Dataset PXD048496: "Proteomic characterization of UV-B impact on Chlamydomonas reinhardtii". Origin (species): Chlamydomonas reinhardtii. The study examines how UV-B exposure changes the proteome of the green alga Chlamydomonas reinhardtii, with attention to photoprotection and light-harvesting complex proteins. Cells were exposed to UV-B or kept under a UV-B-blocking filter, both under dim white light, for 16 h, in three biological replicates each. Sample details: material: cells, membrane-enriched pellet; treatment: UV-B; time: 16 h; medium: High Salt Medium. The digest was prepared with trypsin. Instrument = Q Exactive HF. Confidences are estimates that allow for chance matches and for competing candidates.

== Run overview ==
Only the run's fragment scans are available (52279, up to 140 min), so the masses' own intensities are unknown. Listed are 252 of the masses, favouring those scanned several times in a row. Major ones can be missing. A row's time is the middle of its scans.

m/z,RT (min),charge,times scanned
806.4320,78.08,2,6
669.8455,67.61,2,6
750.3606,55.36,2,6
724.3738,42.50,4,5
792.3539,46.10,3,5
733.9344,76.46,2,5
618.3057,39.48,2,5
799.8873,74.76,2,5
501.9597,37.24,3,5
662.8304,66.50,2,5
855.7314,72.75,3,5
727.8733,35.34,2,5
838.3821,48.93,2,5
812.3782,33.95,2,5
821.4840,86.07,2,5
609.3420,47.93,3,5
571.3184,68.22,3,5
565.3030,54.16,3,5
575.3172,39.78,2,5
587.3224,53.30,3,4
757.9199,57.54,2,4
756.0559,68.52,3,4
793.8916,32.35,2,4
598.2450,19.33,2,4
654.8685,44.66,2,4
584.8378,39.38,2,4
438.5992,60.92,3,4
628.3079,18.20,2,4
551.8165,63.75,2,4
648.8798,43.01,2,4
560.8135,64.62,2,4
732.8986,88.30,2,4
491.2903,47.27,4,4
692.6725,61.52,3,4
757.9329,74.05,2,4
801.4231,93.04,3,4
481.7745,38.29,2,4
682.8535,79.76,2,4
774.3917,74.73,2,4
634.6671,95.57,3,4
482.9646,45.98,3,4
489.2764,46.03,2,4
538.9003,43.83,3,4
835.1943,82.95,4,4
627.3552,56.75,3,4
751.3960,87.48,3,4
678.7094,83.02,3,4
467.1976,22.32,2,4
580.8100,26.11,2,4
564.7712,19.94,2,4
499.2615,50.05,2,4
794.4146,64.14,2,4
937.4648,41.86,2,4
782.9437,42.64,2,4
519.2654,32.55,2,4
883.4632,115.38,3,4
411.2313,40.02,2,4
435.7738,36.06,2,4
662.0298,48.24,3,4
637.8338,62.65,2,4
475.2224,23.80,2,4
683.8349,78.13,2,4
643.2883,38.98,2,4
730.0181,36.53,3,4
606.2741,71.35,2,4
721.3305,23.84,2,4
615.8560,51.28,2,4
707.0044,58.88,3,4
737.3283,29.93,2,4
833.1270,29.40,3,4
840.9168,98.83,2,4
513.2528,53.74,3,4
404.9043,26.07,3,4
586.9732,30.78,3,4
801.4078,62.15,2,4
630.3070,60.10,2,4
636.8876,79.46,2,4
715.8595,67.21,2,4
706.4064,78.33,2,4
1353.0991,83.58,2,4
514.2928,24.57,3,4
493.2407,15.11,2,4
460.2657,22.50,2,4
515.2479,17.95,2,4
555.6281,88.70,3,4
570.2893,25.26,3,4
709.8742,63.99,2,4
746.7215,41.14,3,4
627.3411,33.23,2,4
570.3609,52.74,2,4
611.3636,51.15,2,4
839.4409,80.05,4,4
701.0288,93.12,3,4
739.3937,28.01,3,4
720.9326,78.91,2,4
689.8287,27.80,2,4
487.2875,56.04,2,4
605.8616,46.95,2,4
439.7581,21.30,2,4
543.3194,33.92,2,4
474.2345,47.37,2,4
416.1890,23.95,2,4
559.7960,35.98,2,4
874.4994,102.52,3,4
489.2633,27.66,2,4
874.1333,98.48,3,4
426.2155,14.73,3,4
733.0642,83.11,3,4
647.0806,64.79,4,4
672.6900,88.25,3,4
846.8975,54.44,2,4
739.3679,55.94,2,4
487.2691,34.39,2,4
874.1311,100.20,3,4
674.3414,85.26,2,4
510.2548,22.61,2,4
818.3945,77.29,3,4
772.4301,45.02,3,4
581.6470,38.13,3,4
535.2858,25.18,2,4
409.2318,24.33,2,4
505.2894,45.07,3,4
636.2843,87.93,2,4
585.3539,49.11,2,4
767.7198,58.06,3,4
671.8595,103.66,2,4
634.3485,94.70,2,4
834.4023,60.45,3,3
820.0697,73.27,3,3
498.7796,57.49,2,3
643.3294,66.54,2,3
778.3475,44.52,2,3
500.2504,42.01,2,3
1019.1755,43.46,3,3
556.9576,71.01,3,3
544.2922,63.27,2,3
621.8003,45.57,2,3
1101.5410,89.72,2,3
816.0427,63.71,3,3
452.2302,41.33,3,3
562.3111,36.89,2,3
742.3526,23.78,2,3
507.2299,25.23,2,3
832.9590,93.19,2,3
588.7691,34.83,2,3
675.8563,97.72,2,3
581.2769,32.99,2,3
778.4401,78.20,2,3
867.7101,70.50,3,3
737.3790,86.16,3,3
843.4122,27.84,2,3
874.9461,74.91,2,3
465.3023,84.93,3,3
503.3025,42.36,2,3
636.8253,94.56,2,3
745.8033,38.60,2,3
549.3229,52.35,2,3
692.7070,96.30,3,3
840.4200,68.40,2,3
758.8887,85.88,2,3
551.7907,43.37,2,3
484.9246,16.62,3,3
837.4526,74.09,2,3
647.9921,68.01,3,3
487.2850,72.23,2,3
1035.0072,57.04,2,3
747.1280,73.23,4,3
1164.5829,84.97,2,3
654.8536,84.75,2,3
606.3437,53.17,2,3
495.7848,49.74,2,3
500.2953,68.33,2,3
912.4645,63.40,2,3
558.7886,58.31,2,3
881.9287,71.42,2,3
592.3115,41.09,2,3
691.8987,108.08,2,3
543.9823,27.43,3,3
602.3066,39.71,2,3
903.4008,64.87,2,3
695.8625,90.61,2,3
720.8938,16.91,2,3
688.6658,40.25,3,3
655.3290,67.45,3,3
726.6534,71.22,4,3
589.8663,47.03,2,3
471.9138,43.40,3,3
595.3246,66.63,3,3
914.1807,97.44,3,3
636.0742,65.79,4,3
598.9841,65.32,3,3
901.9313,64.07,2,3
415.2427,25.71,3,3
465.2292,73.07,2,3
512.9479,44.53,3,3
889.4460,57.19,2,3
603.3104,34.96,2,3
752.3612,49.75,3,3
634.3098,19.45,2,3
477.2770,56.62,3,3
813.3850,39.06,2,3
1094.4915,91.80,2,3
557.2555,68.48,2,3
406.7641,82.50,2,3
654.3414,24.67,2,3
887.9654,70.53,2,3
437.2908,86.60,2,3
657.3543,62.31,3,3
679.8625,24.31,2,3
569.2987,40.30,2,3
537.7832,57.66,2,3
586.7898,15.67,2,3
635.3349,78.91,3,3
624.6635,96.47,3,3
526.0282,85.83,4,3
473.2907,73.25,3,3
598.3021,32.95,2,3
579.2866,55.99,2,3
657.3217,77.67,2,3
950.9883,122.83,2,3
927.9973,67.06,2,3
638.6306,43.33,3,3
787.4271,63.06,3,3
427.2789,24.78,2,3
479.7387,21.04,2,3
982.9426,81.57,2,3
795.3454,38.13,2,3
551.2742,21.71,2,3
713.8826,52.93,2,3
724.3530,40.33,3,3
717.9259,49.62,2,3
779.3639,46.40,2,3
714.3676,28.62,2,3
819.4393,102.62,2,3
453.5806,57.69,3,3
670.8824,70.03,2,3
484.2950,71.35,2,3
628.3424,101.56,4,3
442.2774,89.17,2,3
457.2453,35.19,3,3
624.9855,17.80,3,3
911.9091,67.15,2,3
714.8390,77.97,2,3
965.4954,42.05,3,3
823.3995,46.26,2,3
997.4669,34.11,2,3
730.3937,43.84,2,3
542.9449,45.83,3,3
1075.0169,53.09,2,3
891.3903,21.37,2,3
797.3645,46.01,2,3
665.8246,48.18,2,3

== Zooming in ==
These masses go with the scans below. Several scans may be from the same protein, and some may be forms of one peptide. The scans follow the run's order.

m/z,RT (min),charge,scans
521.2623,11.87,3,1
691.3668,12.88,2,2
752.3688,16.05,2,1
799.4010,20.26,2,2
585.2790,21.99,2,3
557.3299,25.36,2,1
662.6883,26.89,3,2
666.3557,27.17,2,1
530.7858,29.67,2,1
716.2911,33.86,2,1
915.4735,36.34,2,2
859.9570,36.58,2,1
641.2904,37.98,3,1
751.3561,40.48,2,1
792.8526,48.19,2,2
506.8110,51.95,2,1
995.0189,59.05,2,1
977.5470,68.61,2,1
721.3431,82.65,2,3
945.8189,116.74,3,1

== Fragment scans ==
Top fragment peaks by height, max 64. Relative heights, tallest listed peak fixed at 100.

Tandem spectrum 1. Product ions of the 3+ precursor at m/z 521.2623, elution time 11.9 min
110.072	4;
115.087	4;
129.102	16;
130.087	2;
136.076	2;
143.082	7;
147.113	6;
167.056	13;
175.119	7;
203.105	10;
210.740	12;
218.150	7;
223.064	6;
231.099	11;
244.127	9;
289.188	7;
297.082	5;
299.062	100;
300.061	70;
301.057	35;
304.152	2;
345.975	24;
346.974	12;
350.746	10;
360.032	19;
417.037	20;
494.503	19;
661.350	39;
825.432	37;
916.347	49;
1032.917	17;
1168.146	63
Possible peptides:
#1 AATEAAEKEAAETAAK | fairly confident, 90%
From: Methionine synthase reductase (CHLRE_16g683550v5, A0A2K3CUX5)
Fragment matches: 115.09 a2 | 129.10 y1-18 | 130.09 y1-17 | 143.08 b2 | 147.11 y1 | 218.15 y2 | 244.13 b3 | 289.19 y3 | 661.35 y7

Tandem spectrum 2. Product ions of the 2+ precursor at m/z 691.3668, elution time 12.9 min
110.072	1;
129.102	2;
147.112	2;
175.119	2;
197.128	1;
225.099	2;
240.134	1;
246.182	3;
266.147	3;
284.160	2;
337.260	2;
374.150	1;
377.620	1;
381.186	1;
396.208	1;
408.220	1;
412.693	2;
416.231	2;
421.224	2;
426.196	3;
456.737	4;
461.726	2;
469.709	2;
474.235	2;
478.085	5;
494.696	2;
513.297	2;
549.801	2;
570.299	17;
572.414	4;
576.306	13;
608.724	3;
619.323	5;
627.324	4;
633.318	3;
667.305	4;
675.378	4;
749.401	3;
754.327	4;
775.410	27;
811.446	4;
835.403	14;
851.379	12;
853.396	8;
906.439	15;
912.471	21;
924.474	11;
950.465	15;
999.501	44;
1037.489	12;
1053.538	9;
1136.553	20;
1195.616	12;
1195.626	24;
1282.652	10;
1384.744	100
Possible peptides:
#1 VSPVSHGVC(cam)NVVK | confident, 99%
From: Sugar phosphate transporter domain-containing protein (CHLRE_01g045550v5, A8HN02)
Fragment matches: 110.07 Imm-H | 129.10 y1-18 | 147.11 y1 | 246.18 y2 | 266.15 b3-18 | 284.16 b3 | 374.15 VC(cam)N internal | 381.19 VSHG internal | 456.74 y8^2 | 619.32 y5 | 633.32 y12-17^2 | 775.41 y7 | 912.47 y8 | 999.50 y9 | 1037.49 b10 | 1136.55 b11 | 1195.63 y11 | 1282.65 y12

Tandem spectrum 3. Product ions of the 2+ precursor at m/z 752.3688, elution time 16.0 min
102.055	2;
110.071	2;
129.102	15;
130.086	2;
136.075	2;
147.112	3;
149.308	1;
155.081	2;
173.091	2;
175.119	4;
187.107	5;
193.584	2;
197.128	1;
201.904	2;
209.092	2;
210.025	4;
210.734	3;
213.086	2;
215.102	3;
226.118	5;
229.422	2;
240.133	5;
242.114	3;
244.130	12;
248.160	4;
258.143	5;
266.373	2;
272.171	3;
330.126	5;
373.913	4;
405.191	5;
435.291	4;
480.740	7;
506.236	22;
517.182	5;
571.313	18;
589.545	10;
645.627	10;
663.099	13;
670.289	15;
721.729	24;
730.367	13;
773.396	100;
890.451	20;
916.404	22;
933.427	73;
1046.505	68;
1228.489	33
Possible peptides:
#1 DVDKLC(cam)PGLC(cam)QAK | confident, 99%
From: Golgi apparatus protein 1 (CHLRE_12g512000v5, A0A2K3D2H8)
Fragment matches: 129.10 y1-18 | 130.09 y1-17 | 147.11 y1 | 155.08 PG internal | 187.11 a2 | 215.10 b2 | 244.13 DK internal | 330.13 b3 | 506.24 y4 | 571.31 b5 | 773.40 y7 | 916.40 y8-17 | 933.43 y8 | 1046.51 y9

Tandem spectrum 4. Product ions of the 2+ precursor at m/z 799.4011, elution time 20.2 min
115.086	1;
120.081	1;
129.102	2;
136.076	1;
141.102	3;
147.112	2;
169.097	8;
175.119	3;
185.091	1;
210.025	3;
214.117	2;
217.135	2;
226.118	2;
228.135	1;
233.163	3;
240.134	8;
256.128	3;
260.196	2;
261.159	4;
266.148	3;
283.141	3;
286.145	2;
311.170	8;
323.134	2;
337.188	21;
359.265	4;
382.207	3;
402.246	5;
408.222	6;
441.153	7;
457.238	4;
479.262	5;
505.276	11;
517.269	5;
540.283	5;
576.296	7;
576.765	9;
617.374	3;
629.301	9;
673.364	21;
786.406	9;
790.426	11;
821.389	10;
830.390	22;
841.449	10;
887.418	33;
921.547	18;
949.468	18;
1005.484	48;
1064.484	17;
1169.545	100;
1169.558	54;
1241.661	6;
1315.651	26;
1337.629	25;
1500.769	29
Possible peptides:
#1 FLPAPGQGPSEDVQR | confident, 99%
From: Saccharopine dehydrogenase NADP binding domain-containing protein (CHLRE_06g277100v5, A0A2K3DNQ6)
Fragment matches: 120.08 Imm-F | 175.12 y1 | 226.12 APG internal | 233.16 a2 | 261.16 b2 | 266.15 PAP internal | 283.14 PGQ internal | 402.25 y3 | 517.27 y4 | 576.77 y11-17^2 | 629.30 y5-17 | 830.39 y7 | 887.42 y8 | 1064.48 b11-17 | 1169.56 y11 | 1337.63 y13

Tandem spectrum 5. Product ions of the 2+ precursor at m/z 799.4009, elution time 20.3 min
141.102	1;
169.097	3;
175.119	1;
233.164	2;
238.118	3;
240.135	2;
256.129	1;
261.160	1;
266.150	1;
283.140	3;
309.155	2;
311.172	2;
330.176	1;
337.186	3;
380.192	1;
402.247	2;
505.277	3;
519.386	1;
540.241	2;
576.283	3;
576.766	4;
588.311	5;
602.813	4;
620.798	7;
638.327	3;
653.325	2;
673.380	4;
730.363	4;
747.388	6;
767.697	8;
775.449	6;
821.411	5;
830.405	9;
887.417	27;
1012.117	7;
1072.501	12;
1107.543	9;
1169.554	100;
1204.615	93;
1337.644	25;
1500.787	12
Same precursor as scan 4 and at about the same time. Shared peaks include that scan's b2, y1, y3, y7, y8, y11 and y13.
Possible peptides:
#1 FLPAPGQGPSEDVQR | confident, 99%
From: Saccharopine dehydrogenase NADP binding domain-containing protein (CHLRE_06g277100v5, A0A2K3DNQ6)
Fragment matches: 141.10 PA-28 internal | 169.10 PA internal | 175.12 y1 | 233.16 a2 | 261.16 b2 | 266.15 PAP internal | 283.14 PGQ internal | 402.25 y3 | 576.77 y11-17^2 | 620.80 y12^2 | 830.41 y7 | 887.42 y8 | 1072.50 y10 | 1169.55 y11 | 1337.64 y13

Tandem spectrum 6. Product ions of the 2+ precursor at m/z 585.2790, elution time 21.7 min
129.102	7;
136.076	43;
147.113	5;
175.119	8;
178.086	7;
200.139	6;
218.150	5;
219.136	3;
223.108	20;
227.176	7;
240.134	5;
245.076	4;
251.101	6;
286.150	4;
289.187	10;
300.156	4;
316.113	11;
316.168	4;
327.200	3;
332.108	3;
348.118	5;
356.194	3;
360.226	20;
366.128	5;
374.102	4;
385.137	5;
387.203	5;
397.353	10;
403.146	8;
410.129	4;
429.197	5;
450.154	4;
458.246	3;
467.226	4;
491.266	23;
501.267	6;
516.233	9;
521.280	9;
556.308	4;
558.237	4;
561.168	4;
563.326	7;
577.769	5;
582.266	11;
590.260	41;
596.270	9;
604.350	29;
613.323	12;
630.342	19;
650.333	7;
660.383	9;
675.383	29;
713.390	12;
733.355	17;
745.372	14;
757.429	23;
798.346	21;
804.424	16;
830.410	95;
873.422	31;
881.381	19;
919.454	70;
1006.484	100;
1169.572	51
Possible peptides: unidentified

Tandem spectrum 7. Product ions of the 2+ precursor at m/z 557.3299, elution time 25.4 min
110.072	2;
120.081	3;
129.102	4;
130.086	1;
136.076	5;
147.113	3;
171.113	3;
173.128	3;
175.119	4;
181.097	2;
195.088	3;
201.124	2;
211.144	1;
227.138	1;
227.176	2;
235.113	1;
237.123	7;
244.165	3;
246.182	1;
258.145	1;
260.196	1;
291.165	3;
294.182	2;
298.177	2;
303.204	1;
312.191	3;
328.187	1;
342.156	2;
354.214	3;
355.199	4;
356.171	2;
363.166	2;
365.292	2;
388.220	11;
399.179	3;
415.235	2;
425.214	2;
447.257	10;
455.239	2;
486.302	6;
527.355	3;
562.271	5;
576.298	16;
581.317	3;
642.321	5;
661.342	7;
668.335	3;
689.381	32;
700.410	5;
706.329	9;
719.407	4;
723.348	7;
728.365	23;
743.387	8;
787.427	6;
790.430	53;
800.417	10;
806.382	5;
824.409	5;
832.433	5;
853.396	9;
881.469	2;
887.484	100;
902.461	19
Possible peptides:
#1 IIPTLEGSGVK | confident, 99%
From: Uncharacterized protein (CHLRE_17g697050v5, A8IQW5)
Fragment matches: 129.10 y1-18 | 130.09 y1-17 | 147.11 y1 | 211.14 IP internal | 227.18 b2 | 246.18 y2 | 294.18 IPT-18 internal | 303.20 y3 | 312.19 IPT internal | 447.26 y5 | 576.30 y6 | 689.38 y7 | 790.43 y8 | 887.48 y9

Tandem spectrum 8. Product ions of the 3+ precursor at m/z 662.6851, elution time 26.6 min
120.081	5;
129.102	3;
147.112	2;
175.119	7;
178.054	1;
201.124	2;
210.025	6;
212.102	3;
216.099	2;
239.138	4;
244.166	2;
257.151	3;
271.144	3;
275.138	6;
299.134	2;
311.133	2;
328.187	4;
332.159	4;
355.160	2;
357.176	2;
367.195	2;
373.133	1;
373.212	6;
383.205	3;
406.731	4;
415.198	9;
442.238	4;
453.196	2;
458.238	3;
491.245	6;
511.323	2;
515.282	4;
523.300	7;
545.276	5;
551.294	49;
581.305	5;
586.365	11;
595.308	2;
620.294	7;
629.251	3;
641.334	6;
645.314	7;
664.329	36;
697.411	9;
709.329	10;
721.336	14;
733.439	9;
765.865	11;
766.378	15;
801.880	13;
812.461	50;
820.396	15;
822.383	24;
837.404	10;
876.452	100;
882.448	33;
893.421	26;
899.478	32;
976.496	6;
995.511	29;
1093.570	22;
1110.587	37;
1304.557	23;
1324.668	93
Possible peptides:
#1 REPPAPLDPNSPEQVALR | fairly confident, 90%
From: Uncharacterized protein (CHLRE_11g467759v5, A0A2K3D7X5)
Fragment matches: 175.12 y1 | 212.10 PN internal | 299.13 PNS internal | 355.16 PEQ internal | 357.18 EQV internal | 383.21 b3 | 406.73 y7^2 | 523.30 a5 | 551.29 b5 | 586.37 y5 | 697.41 y6-18 | 812.46 y7 | 876.45 b8 | 899.48 y8 | 995.51 y9-18 | 1093.57 y10-17 | 1110.59 y10

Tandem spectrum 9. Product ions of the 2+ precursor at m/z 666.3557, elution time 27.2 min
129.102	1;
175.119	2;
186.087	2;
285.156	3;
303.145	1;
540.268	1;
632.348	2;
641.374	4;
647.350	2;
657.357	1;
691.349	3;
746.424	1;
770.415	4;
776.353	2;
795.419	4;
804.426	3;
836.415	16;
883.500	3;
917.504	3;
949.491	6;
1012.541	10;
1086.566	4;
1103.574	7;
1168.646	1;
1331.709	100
Possible peptides:
#1 VQLEGLDVSGWK isolated at M+1 | leaning, 75%
Fragment matches: 129.10 y1-18 | 691.35 y6 | 804.43 y7 | 1086.57 y10-17 | 1103.57 y10

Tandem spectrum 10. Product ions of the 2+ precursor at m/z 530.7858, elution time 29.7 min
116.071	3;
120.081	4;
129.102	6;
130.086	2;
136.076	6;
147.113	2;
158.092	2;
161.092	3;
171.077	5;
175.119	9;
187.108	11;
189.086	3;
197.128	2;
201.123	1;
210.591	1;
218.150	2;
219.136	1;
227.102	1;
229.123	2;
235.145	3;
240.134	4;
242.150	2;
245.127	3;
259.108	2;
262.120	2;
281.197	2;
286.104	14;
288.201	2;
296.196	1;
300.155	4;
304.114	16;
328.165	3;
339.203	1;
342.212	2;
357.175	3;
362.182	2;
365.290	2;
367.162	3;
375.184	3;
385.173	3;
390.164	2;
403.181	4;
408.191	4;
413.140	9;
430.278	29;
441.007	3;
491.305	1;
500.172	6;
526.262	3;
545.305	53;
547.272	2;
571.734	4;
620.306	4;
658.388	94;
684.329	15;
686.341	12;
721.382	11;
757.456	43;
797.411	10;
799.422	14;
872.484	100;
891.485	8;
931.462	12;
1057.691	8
Possible peptides:
#1 STDVIDAIAR | confident, 99%
From: NADH dehydrogenase [ubiquinone] flavoprotein 1, mitochondrial (CHLRE_10g422600v5, A8ICJ1)
Fragment matches: 158.09 y1-17 | 161.09 a2 | 171.08 b2-18 | 175.12 y1 | 189.09 b2 | 286.10 b3-18 | 300.16 IDA internal | 304.11 b3 | 342.21 y3-17 | 375.18 a4 | 385.17 b4-18 | 403.18 b4 | 430.28 y4 | 545.31 y5 | 658.39 y6 | 757.46 y7 | 797.41 b8-18 | 872.48 y8

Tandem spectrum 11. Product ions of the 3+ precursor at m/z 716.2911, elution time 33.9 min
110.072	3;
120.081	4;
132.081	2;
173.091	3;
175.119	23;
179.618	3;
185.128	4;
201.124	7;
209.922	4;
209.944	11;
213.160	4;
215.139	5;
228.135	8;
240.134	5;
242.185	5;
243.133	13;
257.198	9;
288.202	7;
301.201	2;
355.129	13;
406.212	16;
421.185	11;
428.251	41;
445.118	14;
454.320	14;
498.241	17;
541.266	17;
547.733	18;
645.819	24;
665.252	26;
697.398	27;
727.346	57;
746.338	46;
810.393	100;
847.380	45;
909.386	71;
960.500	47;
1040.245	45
Possible peptides: none found

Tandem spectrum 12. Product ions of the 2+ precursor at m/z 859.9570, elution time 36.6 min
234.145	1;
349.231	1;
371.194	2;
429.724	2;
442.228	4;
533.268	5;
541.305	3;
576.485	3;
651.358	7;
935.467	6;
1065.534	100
Possible peptides:
#1 AIADALVPPQPAEAEAR | tentative, 60%
From: Protein kinase domain-containing protein (CHLRE_03g158500v5, A0A2K3DW78), if the peptide is right
Fragment matches: 371.19 b4 | 442.23 b5 | 533.27 y10^2 | 1065.53 y10

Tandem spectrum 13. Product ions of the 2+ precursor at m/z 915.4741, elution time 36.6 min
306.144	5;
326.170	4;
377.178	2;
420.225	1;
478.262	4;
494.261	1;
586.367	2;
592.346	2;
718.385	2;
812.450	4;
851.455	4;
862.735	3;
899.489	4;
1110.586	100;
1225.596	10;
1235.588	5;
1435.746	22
Against scan 8, the neutral mass is about 156.10 Da lighter. The peaks in common include scan 8's y5, y7, y8 and y10.
Possible peptides:
#1 EPPAPLDPNSPEQVALR | fairly confident, 90%
From: Uncharacterized protein (CHLRE_11g467759v5, A0A2K3D7X5)
Fragment matches: 306.14 b3-18 | 326.17 PLD internal | 377.18 b4-18 | 494.26 PAPLD internal | 586.37 y5 | 718.39 y13^2 | 812.45 y7 | 899.49 y8 | 1110.59 y10 | 1225.60 y11 | 1435.75 y13

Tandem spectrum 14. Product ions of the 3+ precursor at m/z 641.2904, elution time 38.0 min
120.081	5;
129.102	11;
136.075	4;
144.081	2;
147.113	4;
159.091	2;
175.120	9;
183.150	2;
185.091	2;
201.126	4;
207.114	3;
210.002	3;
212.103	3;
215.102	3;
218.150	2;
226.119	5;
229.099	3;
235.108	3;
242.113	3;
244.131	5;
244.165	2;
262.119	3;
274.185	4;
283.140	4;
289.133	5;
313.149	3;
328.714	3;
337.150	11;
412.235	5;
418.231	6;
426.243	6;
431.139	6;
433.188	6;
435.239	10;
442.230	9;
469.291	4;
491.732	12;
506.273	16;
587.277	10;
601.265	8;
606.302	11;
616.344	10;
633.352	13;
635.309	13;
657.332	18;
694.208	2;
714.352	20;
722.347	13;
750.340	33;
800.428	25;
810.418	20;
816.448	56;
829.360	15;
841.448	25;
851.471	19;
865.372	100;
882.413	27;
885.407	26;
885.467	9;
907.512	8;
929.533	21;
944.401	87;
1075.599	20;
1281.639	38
Possible peptides:
#1 C(pyrocam)LTDKIDDIDDEAC(cam)KK | leaning, 70%
From: Golgi apparatus protein 1 (CHLRE_12g512000v5, A0A2K3D2H8), if the peptide is right
Fragment matches: 129.10 y1-18 | 147.11 y1 | 229.10 a2 | 431.14 DDEA internal | 433.19 y7^2 | 435.24 y3 | 506.27 y4 | 601.27 b5 | 635.31 y5 | 714.35 b6 | 750.34 y6 | 829.36 b7 | 865.37 y7 | 944.40 b8

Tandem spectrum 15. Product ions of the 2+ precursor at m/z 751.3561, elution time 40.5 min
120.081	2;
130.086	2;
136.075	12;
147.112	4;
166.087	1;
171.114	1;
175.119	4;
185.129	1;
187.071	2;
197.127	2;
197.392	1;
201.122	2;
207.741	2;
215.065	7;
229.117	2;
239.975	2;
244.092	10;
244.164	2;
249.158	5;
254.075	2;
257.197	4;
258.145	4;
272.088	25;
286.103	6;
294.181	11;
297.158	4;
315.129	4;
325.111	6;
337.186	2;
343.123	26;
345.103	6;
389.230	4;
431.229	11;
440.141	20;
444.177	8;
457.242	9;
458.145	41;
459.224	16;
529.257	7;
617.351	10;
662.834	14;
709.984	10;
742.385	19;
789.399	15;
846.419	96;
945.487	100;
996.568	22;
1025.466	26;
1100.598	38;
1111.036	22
Possible peptides:
#1 (fo)-DAGADVVGGDDLIEK | fairly confident, 85%
From: Ribosomal protein (CHLRE_02g088900v5, A8I8Z4)
Fragment matches: 130.09 y1-17 | 147.11 y1 | 187.07 a2 | 201.12 DL-28 internal | 215.07 b2 | 229.12 DL internal | 244.09 a3 | 254.08 b3-18 | 258.15 y2-18 | 272.09 b3 | 315.13 a4 | 325.11 b4-18 | 343.12 b4 | 345.10 GGDD internal | 440.14 b5-18 | 458.15 b5 | 617.35 y5 | 789.40 y7 | 846.42 y8 | 945.49 y9

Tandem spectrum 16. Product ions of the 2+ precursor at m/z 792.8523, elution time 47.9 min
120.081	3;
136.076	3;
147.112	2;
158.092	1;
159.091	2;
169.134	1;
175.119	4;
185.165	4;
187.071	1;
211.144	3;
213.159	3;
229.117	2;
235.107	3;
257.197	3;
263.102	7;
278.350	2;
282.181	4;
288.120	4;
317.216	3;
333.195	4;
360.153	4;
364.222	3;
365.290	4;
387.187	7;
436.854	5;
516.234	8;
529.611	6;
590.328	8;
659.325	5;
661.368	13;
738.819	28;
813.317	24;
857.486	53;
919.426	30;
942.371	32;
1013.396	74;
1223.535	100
Possible peptides:
#1 FDVPLAEAC(cam)YEDR | confident, 99%
From: Golgi apparatus protein 1 (CHLRE_12g512000v5, A0A2K3D2H8)
Fragment matches: 120.08 Imm-F | 136.08 Imm-Y | 158.09 y1-17 | 175.12 y1 | 211.14 PL internal | 235.11 a2 | 263.10 b2 | 282.18 PLA internal | 813.32 y6 | 1013.40 y8 | 1223.54 y10

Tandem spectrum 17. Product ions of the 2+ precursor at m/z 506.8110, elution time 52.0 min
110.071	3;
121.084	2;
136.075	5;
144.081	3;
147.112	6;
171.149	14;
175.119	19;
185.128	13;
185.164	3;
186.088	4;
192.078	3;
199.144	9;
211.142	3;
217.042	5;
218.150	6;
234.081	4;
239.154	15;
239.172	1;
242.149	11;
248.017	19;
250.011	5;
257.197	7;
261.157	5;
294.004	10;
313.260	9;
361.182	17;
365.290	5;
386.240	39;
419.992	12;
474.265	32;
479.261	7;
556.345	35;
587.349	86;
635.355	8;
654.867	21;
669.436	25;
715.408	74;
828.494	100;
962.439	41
Possible peptides:
#1 ALLQLIGER | confident, 99%
From: Uncharacterized protein (CHLRE_03g180300v5, A8IDE3)
Fragment matches: 175.12 y1 | 185.13 b2 | 242.15 LQ internal | 361.18 y3 | 474.27 y4 | 587.35 y5 | 715.41 y6 | 828.49 y7

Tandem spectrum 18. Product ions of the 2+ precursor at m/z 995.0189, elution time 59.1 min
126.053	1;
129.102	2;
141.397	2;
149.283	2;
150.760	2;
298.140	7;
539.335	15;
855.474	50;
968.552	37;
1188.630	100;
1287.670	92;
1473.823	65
Possible peptides:
#1 EVGETSVVGYLTQSPPAVR | fairly confident, 90%
From: ABC transporter domain-containing protein (CHLRE_06g265100v5, A0A2K3DMY4)
Fragment matches: 539.34 y5 | 855.47 y8 | 968.55 y9 | 1188.63 y11 | 1473.82 y14

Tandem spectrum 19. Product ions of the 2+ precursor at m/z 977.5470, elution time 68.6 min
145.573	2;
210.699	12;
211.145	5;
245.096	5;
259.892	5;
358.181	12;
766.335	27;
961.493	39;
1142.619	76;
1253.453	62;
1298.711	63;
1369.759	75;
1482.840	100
Possible peptides:
#1 LLPM(ox)LAGVGSPGTIQEVVR isolated at M+1 | tentative, 60%
From: Uncharacterized protein (CHLRE_17g697050v5, A8IQW5), if the peptide is right
Fragment matches: 211.15 LP internal | 245.10 PM(ox) internal | 358.18 LPM(ox) internal | 1142.62 y11 | 1298.71 y13 | 1369.76 y14 | 1482.84 y15

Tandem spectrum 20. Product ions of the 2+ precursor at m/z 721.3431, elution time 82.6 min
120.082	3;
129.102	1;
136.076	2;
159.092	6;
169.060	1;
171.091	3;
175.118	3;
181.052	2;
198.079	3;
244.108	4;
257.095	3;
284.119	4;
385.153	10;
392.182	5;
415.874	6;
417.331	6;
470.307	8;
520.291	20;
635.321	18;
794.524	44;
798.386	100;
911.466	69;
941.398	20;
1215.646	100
Possible peptides:
#1 EGTGWLYDIMTR | fairly confident, 90%
From: NADH dehydrogenase [ubiquinone] flavoprotein 1, mitochondrial (CHLRE_10g422600v5, A8ICJ1)
Fragment matches: 136.08 Imm-Y | 159.09 Imm-W | 169.06 b2-18 | 175.12 y1 | 244.11 GW internal | 392.18 LYD internal | 520.29 y4 | 635.32 y5 | 798.39 y6 | 911.47 y7

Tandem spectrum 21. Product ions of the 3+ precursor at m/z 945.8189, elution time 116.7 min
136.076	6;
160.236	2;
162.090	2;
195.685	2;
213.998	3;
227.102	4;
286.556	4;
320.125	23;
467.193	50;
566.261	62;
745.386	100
Possible peptides:
#1 (fo)-GAYFVVLPEVTGVAESGLTTAPGSSIER | tentative, 40%
From: Pherophorin domain-containing protein (CHLRE_14g612633v5, A0A2K3CXE4), if the peptide is right
Fragment matches: 136.08 Imm-Y | 227.10 PE internal | 320.13 b3 | 467.19 b4 | 566.26 b5 | 745.39 y7

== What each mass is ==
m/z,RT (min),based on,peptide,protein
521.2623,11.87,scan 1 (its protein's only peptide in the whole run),AATEAAEKEAAETAAK,Methionine synthase reductase (A0A2K3CUX5) (rests on one peptide)
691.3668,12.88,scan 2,VSPVSHGVC(cam)NVVK,Sugar phosphate transporter domain-containing protein (A8HN02)
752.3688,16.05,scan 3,DVDKLC(cam)PGLC(cam)QAK,Golgi apparatus protein 1 (A0A2K3D2H8)
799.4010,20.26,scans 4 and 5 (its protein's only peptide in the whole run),FLPAPGQGPSEDVQR,Saccharopine dehydrogenase NADP binding domain-containing protein (A0A2K3DNQ6) (rests on one peptide)
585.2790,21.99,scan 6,unassigned,-
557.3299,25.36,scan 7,IIPTLEGSGVK,Uncharacterized protein (A8IQW5)
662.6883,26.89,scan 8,REPPAPLDPNSPEQVALR,Uncharacterized protein (A0A2K3D7X5)
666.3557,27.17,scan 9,VQLEGLDVSGWK isolated at M+1 (uncertain),-
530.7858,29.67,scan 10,STDVIDAIAR,"NADH dehydrogenase [ubiquinone] flavoprotein 1, mitochondrial (A8ICJ1)"
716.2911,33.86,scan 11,unassigned,-
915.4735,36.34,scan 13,EPPAPLDPNSPEQVALR,Uncharacterized protein (A0A2K3D7X5)
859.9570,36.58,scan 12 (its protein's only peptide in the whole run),AIADALVPPQPAEAEAR (uncertain),"Protein kinase domain-containing protein (A0A2K3DW78), if the peptide is right (rests on one peptide)"
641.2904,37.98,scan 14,C(pyrocam)LTDKIDDIDDEAC(cam)KK (uncertain),"Golgi apparatus protein 1 (A0A2K3D2H8), if the peptide is right"
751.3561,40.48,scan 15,(fo)-DAGADVVGGDDLIEK,Ribosomal protein (A8I8Z4)
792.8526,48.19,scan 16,FDVPLAEAC(cam)YEDR,Golgi apparatus protein 1 (A0A2K3D2H8)
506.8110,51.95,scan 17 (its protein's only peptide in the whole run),ALLQLIGER,Uncharacterized protein (A8IDE3) (rests on one peptide)
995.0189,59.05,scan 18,EVGETSVVGYLTQSPPAVR,ABC transporter domain-containing protein (A0A2K3DMY4)
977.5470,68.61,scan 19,LLPM(ox)LAGVGSPGTIQEVVR isolated at M+1 (uncertain),"Uncharacterized protein (A8IQW5), if the peptide is right"
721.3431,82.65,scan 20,EGTGWLYDIMTR,"NADH dehydrogenase [ubiquinone] flavoprotein 1, mitochondrial (A8ICJ1)"
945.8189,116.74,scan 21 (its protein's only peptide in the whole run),(fo)-GAYFVVLPEVTGVAESGLTTAPGSSIER (only a guess),"Pherophorin domain-containing protein (A0A2K3CXE4), if the peptide is right (rests on one peptide)"

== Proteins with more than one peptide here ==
- Scans 3 and 16: 2 peptides of Golgi apparatus protein 1 (CHLRE_12g512000v5, A0A2K3D2H8). These scans cover residues 562-574 and 691-703 of its 1094 residues. Scan 14 may belong here too.
- Scans 8 and 13: 2 peptides of Uncharacterized protein (CHLRE_11g467759v5, A0A2K3D7X5). These scans cover residues 72-89 of its 296 residues.
- Scans 10 and 20: 2 peptides of NADH dehydrogenase [ubiquinone] flavoprotein 1, mitochondrial (CHLRE_10g422600v5, A8ICJ1). These scans cover residues 381-390 and 408-419 of its 484 residues.